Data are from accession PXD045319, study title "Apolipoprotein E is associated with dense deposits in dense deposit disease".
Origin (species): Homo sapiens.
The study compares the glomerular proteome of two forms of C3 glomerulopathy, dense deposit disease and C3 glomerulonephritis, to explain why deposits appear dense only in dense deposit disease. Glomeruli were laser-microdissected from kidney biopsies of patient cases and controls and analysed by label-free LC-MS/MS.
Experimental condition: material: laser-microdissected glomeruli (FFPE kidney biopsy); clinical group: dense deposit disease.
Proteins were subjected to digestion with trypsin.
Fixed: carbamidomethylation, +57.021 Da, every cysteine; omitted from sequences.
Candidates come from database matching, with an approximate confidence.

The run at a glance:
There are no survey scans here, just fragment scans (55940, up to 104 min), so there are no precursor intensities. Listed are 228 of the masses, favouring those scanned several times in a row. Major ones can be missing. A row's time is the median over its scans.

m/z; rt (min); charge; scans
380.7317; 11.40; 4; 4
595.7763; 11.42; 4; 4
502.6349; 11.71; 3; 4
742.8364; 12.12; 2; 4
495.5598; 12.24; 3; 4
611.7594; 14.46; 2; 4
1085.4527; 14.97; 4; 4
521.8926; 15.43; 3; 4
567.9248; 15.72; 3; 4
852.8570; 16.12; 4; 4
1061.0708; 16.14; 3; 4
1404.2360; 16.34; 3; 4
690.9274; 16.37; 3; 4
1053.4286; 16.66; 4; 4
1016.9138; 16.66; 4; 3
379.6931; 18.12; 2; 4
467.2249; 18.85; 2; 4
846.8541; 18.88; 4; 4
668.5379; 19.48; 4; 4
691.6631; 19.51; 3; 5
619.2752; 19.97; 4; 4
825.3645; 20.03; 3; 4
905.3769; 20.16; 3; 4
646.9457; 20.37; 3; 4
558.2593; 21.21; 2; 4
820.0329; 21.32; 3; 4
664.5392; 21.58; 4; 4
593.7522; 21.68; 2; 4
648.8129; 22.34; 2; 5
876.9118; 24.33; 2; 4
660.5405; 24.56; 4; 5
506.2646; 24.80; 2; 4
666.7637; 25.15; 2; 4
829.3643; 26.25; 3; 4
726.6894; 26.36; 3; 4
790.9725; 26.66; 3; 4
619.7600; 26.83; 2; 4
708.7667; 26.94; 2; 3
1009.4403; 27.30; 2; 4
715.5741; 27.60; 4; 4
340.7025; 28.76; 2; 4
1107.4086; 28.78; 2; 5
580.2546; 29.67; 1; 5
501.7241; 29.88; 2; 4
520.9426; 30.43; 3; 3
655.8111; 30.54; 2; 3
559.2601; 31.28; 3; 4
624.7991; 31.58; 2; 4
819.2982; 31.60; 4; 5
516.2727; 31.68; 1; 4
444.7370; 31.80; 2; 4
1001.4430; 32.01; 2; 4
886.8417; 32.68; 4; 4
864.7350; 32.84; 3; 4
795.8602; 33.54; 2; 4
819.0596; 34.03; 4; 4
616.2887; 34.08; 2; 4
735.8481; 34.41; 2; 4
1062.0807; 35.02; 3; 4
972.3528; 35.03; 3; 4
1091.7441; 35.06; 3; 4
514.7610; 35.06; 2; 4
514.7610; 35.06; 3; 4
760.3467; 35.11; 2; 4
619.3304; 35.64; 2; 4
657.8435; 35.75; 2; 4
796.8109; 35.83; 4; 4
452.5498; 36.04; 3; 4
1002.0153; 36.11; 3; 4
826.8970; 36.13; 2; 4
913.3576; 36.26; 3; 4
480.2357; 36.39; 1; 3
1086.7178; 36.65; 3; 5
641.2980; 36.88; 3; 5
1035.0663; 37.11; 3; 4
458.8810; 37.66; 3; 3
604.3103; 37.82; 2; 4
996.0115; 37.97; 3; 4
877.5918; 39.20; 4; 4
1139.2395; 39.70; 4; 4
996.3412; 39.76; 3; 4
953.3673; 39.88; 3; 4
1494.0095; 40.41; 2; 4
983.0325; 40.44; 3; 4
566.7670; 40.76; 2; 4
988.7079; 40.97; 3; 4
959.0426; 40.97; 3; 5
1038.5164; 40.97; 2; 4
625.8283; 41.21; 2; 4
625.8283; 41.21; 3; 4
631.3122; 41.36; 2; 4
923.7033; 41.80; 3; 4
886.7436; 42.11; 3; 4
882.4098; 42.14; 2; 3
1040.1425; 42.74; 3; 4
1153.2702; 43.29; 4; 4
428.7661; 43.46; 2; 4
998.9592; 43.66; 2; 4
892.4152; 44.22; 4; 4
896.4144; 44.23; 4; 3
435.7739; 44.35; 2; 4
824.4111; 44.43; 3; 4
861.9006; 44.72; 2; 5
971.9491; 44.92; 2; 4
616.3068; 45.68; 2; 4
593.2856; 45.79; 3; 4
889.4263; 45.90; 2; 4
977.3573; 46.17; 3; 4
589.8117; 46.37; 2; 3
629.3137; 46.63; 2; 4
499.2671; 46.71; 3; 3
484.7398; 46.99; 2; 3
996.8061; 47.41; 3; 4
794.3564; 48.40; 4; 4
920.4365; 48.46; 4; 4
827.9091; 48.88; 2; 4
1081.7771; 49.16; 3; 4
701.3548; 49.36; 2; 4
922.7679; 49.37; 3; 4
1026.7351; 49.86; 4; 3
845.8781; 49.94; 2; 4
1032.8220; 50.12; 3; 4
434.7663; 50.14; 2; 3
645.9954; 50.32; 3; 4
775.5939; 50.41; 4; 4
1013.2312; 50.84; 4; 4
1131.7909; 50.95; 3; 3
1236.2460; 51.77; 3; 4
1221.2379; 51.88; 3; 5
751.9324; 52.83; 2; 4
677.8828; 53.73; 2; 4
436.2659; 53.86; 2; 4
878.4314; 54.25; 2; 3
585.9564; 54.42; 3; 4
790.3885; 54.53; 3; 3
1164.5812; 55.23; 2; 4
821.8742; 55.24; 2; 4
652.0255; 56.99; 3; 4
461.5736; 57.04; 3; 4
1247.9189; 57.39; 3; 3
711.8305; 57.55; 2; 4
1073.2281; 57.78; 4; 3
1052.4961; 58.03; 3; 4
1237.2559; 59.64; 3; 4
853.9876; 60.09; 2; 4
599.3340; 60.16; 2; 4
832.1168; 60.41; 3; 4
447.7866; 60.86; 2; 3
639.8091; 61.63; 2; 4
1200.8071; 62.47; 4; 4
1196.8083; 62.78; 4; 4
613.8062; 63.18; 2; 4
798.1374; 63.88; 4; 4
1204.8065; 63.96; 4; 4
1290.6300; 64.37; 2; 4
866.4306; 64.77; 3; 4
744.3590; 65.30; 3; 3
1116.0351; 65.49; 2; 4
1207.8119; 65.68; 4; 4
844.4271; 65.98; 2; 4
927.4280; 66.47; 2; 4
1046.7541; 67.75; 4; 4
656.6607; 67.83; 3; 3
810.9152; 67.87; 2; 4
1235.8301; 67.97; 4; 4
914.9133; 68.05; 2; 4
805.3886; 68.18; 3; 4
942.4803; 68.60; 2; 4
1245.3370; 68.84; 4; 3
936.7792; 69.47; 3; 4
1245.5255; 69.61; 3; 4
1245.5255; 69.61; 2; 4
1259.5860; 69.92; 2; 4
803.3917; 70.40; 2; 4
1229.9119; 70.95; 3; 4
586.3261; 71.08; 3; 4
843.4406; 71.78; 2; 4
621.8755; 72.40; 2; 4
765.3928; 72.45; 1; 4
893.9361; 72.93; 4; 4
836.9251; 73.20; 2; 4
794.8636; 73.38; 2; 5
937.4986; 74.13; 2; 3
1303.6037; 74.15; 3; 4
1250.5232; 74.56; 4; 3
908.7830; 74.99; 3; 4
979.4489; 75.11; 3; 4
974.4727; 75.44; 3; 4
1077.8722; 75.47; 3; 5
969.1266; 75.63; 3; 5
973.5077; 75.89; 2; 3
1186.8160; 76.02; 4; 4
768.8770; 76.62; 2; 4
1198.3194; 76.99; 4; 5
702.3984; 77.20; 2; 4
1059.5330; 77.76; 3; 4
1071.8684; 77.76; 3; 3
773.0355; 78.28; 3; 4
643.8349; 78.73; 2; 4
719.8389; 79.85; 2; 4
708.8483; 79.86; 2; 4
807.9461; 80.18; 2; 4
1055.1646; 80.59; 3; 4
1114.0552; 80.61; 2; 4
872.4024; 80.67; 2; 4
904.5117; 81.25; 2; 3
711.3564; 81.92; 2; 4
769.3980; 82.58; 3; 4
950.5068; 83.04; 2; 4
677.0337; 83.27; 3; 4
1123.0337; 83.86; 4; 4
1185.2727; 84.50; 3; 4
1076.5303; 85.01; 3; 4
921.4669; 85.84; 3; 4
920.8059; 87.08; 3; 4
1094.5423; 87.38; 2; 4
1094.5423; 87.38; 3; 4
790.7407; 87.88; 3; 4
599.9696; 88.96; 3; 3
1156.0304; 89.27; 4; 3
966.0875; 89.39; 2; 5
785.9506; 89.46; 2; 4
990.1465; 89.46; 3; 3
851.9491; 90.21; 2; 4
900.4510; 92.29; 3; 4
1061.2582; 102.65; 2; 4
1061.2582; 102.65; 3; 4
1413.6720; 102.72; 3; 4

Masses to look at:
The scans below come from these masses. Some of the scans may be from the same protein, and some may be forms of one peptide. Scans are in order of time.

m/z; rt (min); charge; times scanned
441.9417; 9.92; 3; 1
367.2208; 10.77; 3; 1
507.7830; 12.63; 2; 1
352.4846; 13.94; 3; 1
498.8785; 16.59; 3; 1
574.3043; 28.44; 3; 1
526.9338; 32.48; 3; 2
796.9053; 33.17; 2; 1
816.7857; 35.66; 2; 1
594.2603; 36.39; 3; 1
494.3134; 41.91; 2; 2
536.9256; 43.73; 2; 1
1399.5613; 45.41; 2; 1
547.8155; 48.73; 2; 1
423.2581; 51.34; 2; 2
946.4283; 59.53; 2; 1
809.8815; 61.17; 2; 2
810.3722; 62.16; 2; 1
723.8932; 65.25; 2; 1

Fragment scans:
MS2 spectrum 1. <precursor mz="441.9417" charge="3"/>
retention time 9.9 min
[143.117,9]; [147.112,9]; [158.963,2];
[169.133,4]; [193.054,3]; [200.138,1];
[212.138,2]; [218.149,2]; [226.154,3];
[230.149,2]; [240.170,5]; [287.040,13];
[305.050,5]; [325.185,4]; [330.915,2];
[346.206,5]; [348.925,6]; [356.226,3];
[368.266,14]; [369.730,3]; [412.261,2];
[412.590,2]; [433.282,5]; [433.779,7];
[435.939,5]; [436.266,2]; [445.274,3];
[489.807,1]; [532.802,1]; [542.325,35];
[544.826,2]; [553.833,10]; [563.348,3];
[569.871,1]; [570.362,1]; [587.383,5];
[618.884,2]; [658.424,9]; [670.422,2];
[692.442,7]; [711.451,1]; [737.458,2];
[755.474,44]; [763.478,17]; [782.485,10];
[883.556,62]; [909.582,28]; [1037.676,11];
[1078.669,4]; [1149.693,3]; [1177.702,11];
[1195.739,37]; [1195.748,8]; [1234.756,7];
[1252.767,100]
Leading candidate: AGGTKPK(+14.02)KPVGAAK (highly likely, 85%) or anything else (less likely, 15%)
Protein: Histone H1.2 (H1-2, P16403)
Peak annotations: 147.11 y1, 200.14 y2-H2O, 212.14 internal TK-H2O, 218.15 y2, 226.15 internal KP, 230.15 internal TK, 240.17 internal PK(+14.02), 325.19 internal PVGA, 346.21 y4, 368.27 internal KPK(+14.02), 435.94 prec-H2O+++, 436.27 prec-NH3+++, 445.27 y5, 489.81 b10++, 542.33 y6, 544.83 b12-H2O++, 553.83 b12++, 569.87 y11++, 670.42 y7, 782.49 b8, 909.58 y9, 1037.68 y10, 1177.70 b13, 1195.75 y12, 1234.76 y13-H2O, 1252.77 y13

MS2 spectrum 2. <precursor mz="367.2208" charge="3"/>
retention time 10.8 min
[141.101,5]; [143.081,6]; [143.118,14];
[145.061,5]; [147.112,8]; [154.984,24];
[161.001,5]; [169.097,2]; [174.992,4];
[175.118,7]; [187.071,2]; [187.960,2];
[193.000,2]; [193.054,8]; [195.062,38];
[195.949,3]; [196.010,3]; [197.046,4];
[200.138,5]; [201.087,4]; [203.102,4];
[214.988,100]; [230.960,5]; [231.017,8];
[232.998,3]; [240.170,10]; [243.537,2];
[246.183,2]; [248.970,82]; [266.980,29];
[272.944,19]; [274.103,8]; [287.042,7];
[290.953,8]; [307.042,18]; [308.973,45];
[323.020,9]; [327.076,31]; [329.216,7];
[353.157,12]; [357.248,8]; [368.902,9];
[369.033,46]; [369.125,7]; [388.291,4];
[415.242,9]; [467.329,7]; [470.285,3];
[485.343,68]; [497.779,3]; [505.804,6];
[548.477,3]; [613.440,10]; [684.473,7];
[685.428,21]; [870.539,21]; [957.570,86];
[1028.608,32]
Leading candidate: AASGEAKPK(+14.02)VK (highly likely, 85%) or anything else (less likely, 15%)
Protein: Histone H1.2 (H1-2, P16403)
Peak annotations: 143.08 b2, 147.11 y1, 246.18 y2, 274.10 internal SGE, 388.29 y3, 470.29 y9-H2O++, 485.34 y4, 505.80 y10-H2O++, 613.44 y5, 684.47 y6, 870.54 y8, 957.57 y9, 1028.61 y10

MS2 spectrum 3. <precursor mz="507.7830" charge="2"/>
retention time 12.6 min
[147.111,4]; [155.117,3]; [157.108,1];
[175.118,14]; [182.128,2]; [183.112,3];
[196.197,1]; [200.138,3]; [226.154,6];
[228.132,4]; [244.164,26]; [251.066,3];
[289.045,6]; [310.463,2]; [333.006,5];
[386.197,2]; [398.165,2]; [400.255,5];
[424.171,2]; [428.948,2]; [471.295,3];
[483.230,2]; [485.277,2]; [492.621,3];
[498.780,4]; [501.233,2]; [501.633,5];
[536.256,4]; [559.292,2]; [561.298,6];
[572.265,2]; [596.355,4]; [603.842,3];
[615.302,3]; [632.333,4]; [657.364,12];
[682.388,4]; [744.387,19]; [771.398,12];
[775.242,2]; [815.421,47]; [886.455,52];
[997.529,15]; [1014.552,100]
Leading candidate: KAASGEAK(+27.99)PK (highly likely, 90%)
Protein: Histone H1.2 (H1-2, P16403) (or a close relative)
Peak annotations: 147.11 y1, 182.13 b2-H2O, 183.11 b2-NH3, 200.14 b2, 226.15 y2-H2O, 228.13 internal AK(+27.99), 244.16 y2, 386.20 b8++, 400.26 y3, 471.30 y4, 498.78 prec-H2O++, 615.30 b7, 657.36 y6, 744.39 y7, 771.40 b8, 815.42 y8, 886.46 y9, 1014.55 prec

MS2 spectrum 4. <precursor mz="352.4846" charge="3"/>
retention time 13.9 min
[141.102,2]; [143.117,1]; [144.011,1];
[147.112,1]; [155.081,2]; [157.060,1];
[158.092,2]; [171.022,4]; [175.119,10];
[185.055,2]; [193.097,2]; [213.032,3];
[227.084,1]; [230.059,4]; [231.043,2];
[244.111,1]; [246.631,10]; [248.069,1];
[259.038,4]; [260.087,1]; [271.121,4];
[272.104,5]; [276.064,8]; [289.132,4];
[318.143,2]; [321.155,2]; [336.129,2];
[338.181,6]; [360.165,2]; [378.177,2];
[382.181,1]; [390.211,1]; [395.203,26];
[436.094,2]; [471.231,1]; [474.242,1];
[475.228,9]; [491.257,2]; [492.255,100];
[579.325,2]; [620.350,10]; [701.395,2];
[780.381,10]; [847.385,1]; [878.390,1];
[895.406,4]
Leading candidate: CDCKPGYR (almost certain, 99%)
Protein: Fibrillin-1 (FBN1, P35555)
Peak annotations: 155.08 internal PG, 158.09 y1-NH3, 175.12 y1, 246.63 y4++, 248.07 a2, 276.06 b2, 289.13 internal CK, 318.14 internal PGY, 321.16 y2-NH3, 338.18 y2, 378.18 y3-NH3, 382.18 y6-NH3++, 395.20 y3, 436.09 b3, 474.24 y4-H2O, 475.23 y4-NH3, 492.26 y4, 620.35 y5, 780.38 y6, 895.41 y7

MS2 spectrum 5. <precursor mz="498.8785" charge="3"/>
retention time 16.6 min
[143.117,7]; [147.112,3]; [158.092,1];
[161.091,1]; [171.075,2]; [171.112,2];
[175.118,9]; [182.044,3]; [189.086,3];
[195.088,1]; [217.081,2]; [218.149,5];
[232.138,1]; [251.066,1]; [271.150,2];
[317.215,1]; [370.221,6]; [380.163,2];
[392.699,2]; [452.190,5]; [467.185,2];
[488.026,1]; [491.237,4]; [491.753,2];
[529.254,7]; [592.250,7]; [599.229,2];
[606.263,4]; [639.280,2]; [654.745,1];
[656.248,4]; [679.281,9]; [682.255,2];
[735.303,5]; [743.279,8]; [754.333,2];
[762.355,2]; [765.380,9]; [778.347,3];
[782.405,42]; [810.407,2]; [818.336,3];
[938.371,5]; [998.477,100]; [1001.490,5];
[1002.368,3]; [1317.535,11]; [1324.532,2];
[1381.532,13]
Leading candidate: IGQGHCVSGM(+15.99)GM(+31.99)GR (highly likely, 85%) or anything else (less likely, 15%)
Protein: Fibrillin-1 (FBN1, P35555)
Peak annotations: 143.12 a2, 158.09 y1-NH3, 171.11 b2, 175.12 y1, 232.14 y2, 452.19 y4, 592.25 y6-CH4SO, 599.23 y5, 656.25 y6, 679.28 y7-CH4SO, 682.26 y13-H2O++, 743.28 y7, 778.35 y8-CH4SO, 1002.37 y9, 1317.54 y13-CH4SO, 1324.53 y12, 1381.53 y13

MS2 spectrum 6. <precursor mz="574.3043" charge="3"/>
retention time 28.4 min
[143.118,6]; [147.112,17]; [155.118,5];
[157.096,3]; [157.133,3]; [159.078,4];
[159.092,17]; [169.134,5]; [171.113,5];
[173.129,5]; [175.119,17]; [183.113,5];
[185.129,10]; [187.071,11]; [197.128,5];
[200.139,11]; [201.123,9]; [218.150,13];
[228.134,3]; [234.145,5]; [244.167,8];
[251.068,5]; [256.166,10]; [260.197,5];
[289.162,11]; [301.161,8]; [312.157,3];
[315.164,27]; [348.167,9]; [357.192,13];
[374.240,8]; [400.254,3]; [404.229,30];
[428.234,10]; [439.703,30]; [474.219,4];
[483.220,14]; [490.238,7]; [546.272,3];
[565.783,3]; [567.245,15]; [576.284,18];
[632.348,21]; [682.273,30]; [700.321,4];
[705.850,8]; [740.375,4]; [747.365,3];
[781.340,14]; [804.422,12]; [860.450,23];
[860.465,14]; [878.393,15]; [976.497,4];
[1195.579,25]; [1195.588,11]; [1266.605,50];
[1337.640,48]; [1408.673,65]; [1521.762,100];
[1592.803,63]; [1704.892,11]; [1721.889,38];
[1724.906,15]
Leading candidate: KALAAAGYDVEK(+14.02)NNSR (highly likely, 90%)
Protein: Histone H1.2 (H1-2, P16403) (or a close relative)
Peak annotations: 157.13 internal AL-CO, 175.12 y1, 183.11 b2-NH3, 185.13 internal AL, 200.14 b2, 256.17 internal ALA, 490.24 y4, 632.35 y5, 860.47 y7, 1195.58 y10, 1266.61 y11, 1337.64 y12, 1408.67 y13, 1521.76 y14, 1592.80 y15

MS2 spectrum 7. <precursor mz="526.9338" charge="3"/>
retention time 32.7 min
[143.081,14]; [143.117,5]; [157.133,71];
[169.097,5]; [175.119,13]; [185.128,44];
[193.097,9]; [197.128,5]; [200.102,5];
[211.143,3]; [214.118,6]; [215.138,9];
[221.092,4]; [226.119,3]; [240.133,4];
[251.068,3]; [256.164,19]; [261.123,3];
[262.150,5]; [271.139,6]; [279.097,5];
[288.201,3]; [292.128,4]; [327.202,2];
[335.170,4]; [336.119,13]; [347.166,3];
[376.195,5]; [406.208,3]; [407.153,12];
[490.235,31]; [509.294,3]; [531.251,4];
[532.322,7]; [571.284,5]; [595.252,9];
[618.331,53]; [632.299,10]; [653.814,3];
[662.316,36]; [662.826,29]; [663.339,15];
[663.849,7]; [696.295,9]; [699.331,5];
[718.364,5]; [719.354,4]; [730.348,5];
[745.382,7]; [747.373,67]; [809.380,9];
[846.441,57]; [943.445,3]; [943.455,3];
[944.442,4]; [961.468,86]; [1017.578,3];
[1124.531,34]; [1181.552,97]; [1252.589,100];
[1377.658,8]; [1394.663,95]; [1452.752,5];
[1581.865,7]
Leading candidate: ALAAAGYDVEKNNSR (almost certain, 99%)
Protein: Histone H1.2 (H1-2, P16403) (or a close relative)
Peak annotations: 143.08 internal AA, 157.13 a2, 175.12 y1, 185.13 b2, 193.10 internal GY-CO, 200.10 internal AAG, 214.12 internal AAA, 221.09 internal GY, 256.16 b3, 262.15 y2, 271.14 internal AAAG, 279.10 internal YD, 292.13 internal AGY, 327.20 b4, 336.12 internal GYD, 376.20 y3, 407.15 internal AGYD, 490.24 y4, 662.32 y12++, 730.35 y6-NH3, 747.37 y6, 846.44 y7, 943.46 b10-H2O, 944.44 y8-NH3, 961.47 b10, 1124.53 y9, 1181.55 y10, 1252.59 y11, 1394.66 y13
Another precursor seems to contribute: ELLTTM(+15.99)GDR, charge 2, m/z 526.26; its peaks: 347.17 y3, 595.25 y5, 696.30 y6, 809.38 y7

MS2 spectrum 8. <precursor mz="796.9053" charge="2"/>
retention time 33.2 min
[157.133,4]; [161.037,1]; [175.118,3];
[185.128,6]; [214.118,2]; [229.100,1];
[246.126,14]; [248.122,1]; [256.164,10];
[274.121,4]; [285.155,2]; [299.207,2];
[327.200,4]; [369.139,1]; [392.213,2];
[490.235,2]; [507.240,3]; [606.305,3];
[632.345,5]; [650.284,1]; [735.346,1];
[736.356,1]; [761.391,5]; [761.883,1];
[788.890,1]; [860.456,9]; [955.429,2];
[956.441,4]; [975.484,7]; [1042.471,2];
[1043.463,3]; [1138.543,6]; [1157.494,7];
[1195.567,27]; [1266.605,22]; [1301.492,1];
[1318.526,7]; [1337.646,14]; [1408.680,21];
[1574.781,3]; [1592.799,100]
Compared with scan 7, this peptide measures about 14.02 Da heavier. The peaks in common include scan 7's b2, b3, b4, y1 and y4. Moved by the same mass: scan 7's y6 to 761.39, y7 to 860.46, y9 to 1138.54, y10 to 1195.57, y11 to 1266.61.
Leading candidate: ALAAAGYDVEK(+14.02)NNSR (highly likely, 90%)
Protein: Histone H1.2 (H1-2, P16403) (or a close relative)
Peak annotations: 157.13 a2, 175.12 y1, 185.13 b2, 214.12 internal AAA, 256.16 b3, 299.21 a4, 327.20 b4, 490.24 y4, 632.35 y5, 761.39 y6, 860.46 y7, 975.48 y8, 1138.54 y9, 1195.57 y10, 1266.61 y11, 1337.65 y12, 1408.68 y13, 1592.80 prec

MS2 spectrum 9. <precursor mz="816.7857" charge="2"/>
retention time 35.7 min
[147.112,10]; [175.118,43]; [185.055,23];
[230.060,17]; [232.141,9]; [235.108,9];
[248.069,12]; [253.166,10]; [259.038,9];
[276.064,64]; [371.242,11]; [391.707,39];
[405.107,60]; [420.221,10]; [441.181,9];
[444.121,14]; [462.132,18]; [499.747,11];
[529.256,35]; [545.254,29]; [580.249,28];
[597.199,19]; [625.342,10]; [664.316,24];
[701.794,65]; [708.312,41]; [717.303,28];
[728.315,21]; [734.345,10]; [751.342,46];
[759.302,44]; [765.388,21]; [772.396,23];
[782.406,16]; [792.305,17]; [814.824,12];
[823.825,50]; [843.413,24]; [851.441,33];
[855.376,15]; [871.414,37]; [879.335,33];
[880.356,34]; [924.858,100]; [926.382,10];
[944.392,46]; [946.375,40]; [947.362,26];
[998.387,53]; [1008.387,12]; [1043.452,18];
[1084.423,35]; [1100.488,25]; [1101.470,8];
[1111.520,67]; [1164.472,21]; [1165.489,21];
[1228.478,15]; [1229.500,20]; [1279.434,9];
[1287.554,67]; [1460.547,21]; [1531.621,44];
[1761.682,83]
Leading candidate: CDEGYESGFM(+15.99)MM(+31.99)K (less likely, 20%) or CDEGYESGFM(+15.99)M(+31.99)MK (less likely, 20%) or anything else (about even, 60%)
Protein: Fibrillin-1 (FBN1, P35555), if the peptide is right
Peak annotations for the leading candidate: 147.11 y1, 248.07 a2, 276.06 b2, 405.11 b3, 441.18 y3, 444.12 b4-H2O, 462.13 b4, 792.31 y6, 879.34 y7, 1008.39 y8, 1164.47 y10-CH4SO, 1228.48 y10

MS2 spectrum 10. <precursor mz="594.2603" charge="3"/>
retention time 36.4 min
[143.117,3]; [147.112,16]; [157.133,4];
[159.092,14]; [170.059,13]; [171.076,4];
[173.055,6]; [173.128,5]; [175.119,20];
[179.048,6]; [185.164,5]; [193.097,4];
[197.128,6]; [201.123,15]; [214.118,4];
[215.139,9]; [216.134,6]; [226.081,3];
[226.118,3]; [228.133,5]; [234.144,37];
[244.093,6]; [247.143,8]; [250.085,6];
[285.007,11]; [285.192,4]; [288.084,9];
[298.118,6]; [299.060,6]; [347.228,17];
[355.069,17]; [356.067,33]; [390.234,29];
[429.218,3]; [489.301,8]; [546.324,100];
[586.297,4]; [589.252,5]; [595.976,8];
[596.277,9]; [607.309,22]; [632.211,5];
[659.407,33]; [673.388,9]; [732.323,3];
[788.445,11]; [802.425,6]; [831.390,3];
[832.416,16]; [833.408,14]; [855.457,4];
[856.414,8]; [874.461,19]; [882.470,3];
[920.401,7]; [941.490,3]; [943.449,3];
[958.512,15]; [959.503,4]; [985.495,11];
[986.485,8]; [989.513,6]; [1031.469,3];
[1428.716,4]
Leading candidate: GDN(+0.98)GDTACSNEIGVGVSK (almost certain, 98%)
Protein: Fibrillin-1 (FBN1, P35555)
Peak annotations: 147.11 y1, 173.06 b2, 214.12 internal GVG, 216.13 y2-H2O, 234.14 y2, 288.08 b3, 390.23 y4, 489.30 y5, 546.32 y6, 632.21 b7, 659.41 y7, 788.45 y8, 989.51 y10

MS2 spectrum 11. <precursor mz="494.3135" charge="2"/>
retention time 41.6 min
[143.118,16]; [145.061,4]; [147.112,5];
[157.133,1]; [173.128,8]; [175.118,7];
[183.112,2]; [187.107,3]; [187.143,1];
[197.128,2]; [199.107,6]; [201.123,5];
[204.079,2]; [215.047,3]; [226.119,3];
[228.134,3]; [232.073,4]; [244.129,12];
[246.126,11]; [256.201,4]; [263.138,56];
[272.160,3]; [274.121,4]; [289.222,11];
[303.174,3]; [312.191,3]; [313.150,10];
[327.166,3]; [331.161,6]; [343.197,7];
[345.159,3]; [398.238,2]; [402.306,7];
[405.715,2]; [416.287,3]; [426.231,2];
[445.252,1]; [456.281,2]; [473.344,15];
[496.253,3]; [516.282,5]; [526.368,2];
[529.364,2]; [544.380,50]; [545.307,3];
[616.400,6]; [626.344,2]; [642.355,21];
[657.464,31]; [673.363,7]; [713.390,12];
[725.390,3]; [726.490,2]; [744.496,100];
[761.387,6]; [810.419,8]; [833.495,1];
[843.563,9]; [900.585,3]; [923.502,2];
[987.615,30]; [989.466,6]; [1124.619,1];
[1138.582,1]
Leading candidate: SGVSLAALK(+14.02)K (highly likely, 85%) or SGVSLAALKK(+14.02) (less likely, 5%)
Protein: Histone H1.2 (H1-2, P16403) (or a close relative)
Peak annotations for the leading candidate: 145.06 b2, 147.11 y1, 173.13 internal SL-CO, 183.11 internal SL-H2O, 187.11 internal VS, 201.12 internal SL, 226.12 b3-H2O, 244.13 b3, 256.20 internal LK(+14.02), 272.16 internal SLA, 289.22 y2, 313.15 b4-H2O, 331.16 b4, 343.20 internal SLAA, 402.31 y3, 426.23 b5-H2O, 473.34 y4, 544.38 y5, 657.46 y6, 726.49 y7-H2O, 744.50 y7, 843.56 y8, 900.59 y9, 987.62 prec

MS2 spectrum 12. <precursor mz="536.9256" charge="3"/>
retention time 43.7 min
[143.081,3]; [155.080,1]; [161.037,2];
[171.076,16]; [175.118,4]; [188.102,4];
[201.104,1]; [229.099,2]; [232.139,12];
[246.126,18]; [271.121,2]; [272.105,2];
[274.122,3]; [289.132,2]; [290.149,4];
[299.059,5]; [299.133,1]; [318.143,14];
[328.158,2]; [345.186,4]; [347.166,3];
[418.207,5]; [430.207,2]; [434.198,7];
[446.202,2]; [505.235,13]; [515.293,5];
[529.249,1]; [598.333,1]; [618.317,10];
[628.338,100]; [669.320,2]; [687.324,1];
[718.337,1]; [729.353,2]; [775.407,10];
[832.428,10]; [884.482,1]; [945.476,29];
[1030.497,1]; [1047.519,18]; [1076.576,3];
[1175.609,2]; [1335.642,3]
Leading candidate: CICKPGFQLASDGR (almost certain, 99%)
Protein: Fibrillin-1 (FBN1, P35555)
Peak annotations: 175.12 y1, 232.14 y2, 246.13 a2, 274.12 b2, 347.17 y3, 430.21 internal PGFQ, 434.20 y4, 505.24 y5, 618.32 y6, 729.35 y7-NH3, 1030.50 y10-NH3, 1047.52 y10, 1175.61 y11, 1335.64 y12

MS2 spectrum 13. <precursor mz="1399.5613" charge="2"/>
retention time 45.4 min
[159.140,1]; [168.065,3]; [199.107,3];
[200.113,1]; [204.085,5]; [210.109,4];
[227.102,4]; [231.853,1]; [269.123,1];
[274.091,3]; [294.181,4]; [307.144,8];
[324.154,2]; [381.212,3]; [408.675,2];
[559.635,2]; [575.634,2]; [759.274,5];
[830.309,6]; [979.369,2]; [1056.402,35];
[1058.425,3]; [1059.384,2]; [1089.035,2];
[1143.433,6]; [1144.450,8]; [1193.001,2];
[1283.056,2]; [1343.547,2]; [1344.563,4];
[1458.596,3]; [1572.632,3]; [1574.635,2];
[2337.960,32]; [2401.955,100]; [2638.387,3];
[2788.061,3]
Leading candidate: GNPEPPVSGEM(+15.99)DDNSLSPEACYECK (highly likely, 90%)
Protein: Fibrillin-1 (FBN1, P35555)
Peak annotations: 269.12 b3, 294.18 internal PPV, 307.14 y2, 324.15 internal PEP, 381.21 internal PPVS, 759.27 y5, 830.31 y6, 1056.40 y8, 1143.43 y9, 1343.55 y11

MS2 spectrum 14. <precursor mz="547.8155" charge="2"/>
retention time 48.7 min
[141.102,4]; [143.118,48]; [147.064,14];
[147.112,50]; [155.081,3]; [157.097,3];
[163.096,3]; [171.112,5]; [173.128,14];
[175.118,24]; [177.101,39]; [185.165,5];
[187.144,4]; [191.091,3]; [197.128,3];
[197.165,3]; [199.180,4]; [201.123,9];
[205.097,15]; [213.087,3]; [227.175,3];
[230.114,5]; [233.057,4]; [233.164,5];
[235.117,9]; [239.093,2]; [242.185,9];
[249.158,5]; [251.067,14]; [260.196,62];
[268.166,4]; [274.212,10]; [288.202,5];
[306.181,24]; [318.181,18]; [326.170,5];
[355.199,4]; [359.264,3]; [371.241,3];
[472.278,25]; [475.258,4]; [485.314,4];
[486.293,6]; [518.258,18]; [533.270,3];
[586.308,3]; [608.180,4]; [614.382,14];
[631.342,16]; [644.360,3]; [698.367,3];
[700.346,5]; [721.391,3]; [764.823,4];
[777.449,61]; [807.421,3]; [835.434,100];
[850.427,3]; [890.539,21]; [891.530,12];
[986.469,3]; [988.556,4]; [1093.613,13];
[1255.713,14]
Leading candidate: GFIYK(+14.02)PDLK (more likely than not, 80%) or GFIYKPD(+14.02)LK (less likely, 5%)
Protein: Fibrillin-1 (FBN1, P35555)
Peak annotations for the leading candidate: 147.11 y1, 177.10 a2, 205.10 b2, 213.09 internal PD, 242.19 y2-H2O, 260.20 y2, 306.18 internal YK(+14.02), 318.18 b3, 326.17 internal PDL, 355.20 internal K(+14.02)PD, 472.28 y4, 518.26 internal YK(+14.02)PD, 614.38 y5, 777.45 y6, 835.43 b7, 890.54 y7

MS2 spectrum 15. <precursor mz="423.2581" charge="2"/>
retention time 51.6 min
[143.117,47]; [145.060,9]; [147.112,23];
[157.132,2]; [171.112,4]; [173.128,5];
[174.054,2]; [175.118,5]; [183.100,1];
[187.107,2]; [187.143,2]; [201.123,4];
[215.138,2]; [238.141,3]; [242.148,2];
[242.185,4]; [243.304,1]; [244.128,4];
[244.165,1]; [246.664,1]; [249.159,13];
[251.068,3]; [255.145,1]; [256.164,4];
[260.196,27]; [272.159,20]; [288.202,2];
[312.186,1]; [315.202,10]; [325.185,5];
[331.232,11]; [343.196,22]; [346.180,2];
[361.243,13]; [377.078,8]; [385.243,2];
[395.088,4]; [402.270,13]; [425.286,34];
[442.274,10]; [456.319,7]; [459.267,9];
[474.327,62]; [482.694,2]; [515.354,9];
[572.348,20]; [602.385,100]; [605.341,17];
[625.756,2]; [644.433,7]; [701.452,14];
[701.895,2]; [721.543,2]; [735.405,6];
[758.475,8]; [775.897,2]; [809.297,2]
Relative to scan 11, the neutral mass is about 142.11 Da lighter. Shared peaks include scan 11's b2, b3 and y1. Moved by the same mass: that scan's y3 to 260.20 (y2 here), y4 to 331.23 (y3 here), y5 to 402.27 (y4 here), y6 to 515.35 (y5 here), y7 to 602.39 (y6 here).
Leading candidate: SGVSLAALK (almost certain, 99%)
Protein: Histone H1.2 (H1-2, P16403) (or a close relative)
Peak annotations: 145.06 b2, 147.11 y1, 242.19 y2-H2O, 244.13 b3, 256.16 internal LAA, 260.20 y2, 272.16 internal SLA, 331.23 y3, 343.20 internal SLAA, 385.24 y4-NH3, 402.27 y4, 515.35 y5, 602.39 y6, 701.45 y7, 758.48 y8

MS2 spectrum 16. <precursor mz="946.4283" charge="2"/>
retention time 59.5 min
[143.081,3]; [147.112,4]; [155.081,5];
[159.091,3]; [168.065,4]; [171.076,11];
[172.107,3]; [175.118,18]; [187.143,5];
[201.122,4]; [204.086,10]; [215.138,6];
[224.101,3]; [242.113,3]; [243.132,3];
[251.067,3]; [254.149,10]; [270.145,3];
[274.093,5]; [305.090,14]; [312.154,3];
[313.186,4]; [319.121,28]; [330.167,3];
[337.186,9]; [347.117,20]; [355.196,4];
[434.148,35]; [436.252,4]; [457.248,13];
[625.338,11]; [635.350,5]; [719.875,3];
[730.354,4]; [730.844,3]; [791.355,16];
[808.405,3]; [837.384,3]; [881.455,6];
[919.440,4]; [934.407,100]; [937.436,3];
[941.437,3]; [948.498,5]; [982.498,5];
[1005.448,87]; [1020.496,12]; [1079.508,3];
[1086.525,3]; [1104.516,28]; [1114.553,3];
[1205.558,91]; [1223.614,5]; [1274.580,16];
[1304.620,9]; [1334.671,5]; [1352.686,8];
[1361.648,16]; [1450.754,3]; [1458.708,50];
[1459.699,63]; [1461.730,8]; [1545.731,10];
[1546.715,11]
Leading candidate: CWSPGVTVAPEM(+31.99)CPIR (highly likely, 90%)
Protein: Fibrillin-1 (FBN1, P35555)
Peak annotations: 155.08 internal PG, 159.09 Imm-W, 175.12 y1, 201.12 internal VT, 224.10 internal SPG-H2O, 242.11 internal SPG, 254.15 internal PGV, 319.12 a2, 347.12 b2, 355.20 internal PGVT, 434.15 b3, 934.41 y7, 1005.45 y8, 1104.52 y9, 1205.56 y10, 1304.62 y11, 1361.65 y12, 1458.71 y13, 1459.70 y13 iso1, 1545.73 y14

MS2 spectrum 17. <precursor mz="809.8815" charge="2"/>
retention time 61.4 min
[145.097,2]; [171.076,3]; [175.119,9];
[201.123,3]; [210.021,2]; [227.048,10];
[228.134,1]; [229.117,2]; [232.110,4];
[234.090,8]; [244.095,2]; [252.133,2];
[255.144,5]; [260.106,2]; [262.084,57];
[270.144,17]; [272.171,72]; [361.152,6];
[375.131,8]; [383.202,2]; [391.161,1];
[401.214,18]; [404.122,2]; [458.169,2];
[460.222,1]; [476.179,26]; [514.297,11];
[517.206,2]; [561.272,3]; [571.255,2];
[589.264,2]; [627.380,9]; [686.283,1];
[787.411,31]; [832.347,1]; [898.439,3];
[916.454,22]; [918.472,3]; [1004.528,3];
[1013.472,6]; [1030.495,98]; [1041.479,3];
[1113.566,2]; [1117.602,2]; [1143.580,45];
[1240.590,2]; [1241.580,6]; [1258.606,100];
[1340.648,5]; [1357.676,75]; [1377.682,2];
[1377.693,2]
Leading candidate: TCVDINECLLEPR (almost certain, 99%)
Protein: Fibrillin-1 (FBN1, P35555)
Peak annotations: 175.12 y1, 201.12 internal DI-CO, 228.13 internal IN, 229.12 internal DI, 232.11 internal CV-CO, 234.09 a2, 255.14 y2-NH3, 260.11 internal CV, 262.08 b2, 272.17 y2, 361.15 b3, 375.13 internal CVD, 383.20 y3-H2O, 401.21 y3, 404.12 internal NEC, 458.17 b4-H2O, 476.18 b4, 514.30 y4, 517.21 internal INEC, 561.27 a5, 571.26 b5-H2O, 589.26 b5, 627.38 y5, 686.28 b6-NH3, 787.41 y6, 832.35 b7, 898.44 y7-H2O, 916.45 y7, 1013.47 y8-NH3, 1030.50 y8, 1143.58 y9, 1240.59 y10-H2O, 1241.58 y10-NH3, 1258.61 y10, 1340.65 y11-NH3, 1357.68 y11

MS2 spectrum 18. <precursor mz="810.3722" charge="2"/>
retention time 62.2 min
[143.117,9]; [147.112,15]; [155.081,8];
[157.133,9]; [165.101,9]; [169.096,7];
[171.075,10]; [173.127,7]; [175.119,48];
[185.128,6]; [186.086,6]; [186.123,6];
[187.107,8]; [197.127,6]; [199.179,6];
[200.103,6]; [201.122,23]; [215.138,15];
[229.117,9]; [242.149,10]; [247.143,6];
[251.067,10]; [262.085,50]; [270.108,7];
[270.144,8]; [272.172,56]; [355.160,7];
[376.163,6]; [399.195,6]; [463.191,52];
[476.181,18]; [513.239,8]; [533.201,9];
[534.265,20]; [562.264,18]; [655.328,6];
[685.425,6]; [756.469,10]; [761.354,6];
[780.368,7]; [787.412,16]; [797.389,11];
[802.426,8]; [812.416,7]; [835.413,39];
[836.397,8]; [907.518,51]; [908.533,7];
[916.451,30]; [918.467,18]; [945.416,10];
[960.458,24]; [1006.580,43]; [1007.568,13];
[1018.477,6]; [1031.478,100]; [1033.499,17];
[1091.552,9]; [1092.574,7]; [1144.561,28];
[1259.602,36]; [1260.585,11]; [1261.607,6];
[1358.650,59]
Against scan 17, this peptide measures about 0.98 Da heavier. Shared peaks include that scan's b2, b4, y1, y2, y6 and y7. Shifted by that mass: that scan's y8 to 1031.48, y9 to 1144.56, y10 to 1259.60, y11 to 1358.65.
Leading candidate: TCVDIN(+0.98)ECLLEPR (almost certain, 99%)
Protein: Fibrillin-1 (FBN1, P35555)
Peak annotations: 175.12 y1, 201.12 internal DI-CO, 229.12 internal DI, 262.09 b2, 272.17 y2, 476.18 b4, 787.41 y6, 916.45 y7, 1031.48 y8, 1144.56 y9, 1259.60 y10, 1358.65 y11

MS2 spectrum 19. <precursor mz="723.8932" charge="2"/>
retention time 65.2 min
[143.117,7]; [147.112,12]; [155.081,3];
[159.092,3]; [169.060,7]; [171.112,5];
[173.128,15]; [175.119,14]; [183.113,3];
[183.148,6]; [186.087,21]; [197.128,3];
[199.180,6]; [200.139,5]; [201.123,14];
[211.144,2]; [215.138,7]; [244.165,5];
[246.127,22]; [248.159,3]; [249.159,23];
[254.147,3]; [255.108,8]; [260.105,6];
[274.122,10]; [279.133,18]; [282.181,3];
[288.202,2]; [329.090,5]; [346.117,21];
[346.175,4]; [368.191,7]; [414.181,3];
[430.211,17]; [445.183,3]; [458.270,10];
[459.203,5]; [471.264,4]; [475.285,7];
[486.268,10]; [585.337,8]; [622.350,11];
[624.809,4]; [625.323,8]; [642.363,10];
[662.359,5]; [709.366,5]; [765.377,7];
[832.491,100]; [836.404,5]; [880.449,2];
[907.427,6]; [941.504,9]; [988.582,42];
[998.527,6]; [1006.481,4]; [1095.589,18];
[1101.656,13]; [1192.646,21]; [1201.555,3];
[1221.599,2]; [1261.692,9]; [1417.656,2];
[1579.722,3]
Leading candidate: GQCIK(+27.99)PLFGAVTK (highly likely, 90%)
Protein: Fibrillin-1 (FBN1, P35555)
Peak annotations: 143.12 internal AV-CO, 147.11 y1, 169.06 b2-NH3, 171.11 internal AV, 173.13 internal VT-CO, 183.11 internal VT-H2O, 183.15 internal PL-CO, 186.09 b2, 201.12 internal VT, 211.14 internal PL, 246.13 internal CI-CO, 248.16 y2, 254.15 internal K(+27.99)P, 274.12 internal CI, 329.09 b3-NH3, 346.12 b3, 430.21 internal CIK(+27.99), 459.20 b4, 475.29 y5, 486.27 internal PLFGA, 585.34 internal PLFGAV, 622.35 y6, 832.49 y8, 988.58 y9, 1101.66 y10, 1261.69 y11

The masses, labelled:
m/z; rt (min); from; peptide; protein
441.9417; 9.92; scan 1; AGGTKPK(+14.02)KPVGAAK; H1-2
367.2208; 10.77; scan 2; AASGEAKPK(+14.02)VK; H1-2
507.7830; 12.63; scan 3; KAASGEAK(+27.99)PK; H1-2 (or a close relative)
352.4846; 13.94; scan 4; CDCKPGYR; FBN1
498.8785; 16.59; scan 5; IGQGHCVSGM(+15.99)GM(+31.99)GR; FBN1
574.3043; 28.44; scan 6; KALAAAGYDVEK(+14.02)NNSR; H1-2 (or a close relative)
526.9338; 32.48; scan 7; ALAAAGYDVEKNNSR; H1-2 (or a close relative)
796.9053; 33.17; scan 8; ALAAAGYDVEK(+14.02)NNSR; H1-2 (or a close relative)
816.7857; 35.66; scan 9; CDEGYESGFM(+15.99)MM(+31.99)K (only a guess); FBN1, if the peptide is right
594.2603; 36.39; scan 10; GDN(+0.98)GDTACSNEIGVGVSK; FBN1
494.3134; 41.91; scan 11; SGVSLAALK(+14.02)K (site uncertain); H1-2 (or a close relative)
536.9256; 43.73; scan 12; CICKPGFQLASDGR; FBN1
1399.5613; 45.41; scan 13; GNPEPPVSGEM(+15.99)DDNSLSPEACYECK; FBN1
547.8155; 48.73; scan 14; GFIYK(+14.02)PDLK (site uncertain); FBN1
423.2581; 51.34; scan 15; SGVSLAALK; H1-2 (or a close relative)
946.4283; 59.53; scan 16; CWSPGVTVAPEM(+31.99)CPIR; FBN1
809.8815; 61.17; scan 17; TCVDINECLLEPR; FBN1
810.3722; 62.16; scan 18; TCVDIN(+0.98)ECLLEPR; FBN1
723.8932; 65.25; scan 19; GQCIK(+27.99)PLFGAVTK; FBN1

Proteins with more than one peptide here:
- Scans 1, 2, 3, 6, 7, 8, 11 and 15: 7 peptides of Histone H1.2 (H1-2, P16403). These scans cover residues 55-79, 110-121 and 123-136 of its 213 residues. 5 of the peptides could also come from a close relative.
- Scans 4, 5, 10, 12, 13, 14, 16, 17, 18 and 19: 9 peptides of Fibrillin-1 (FBN1, P35555). These scans cover residues 365-380, 596-609, 668-680, 795-803, 1542-1559, 1833-1840, 1970-1982 and 2681-2719 of its 2871 residues. Scan 9 may belong here too.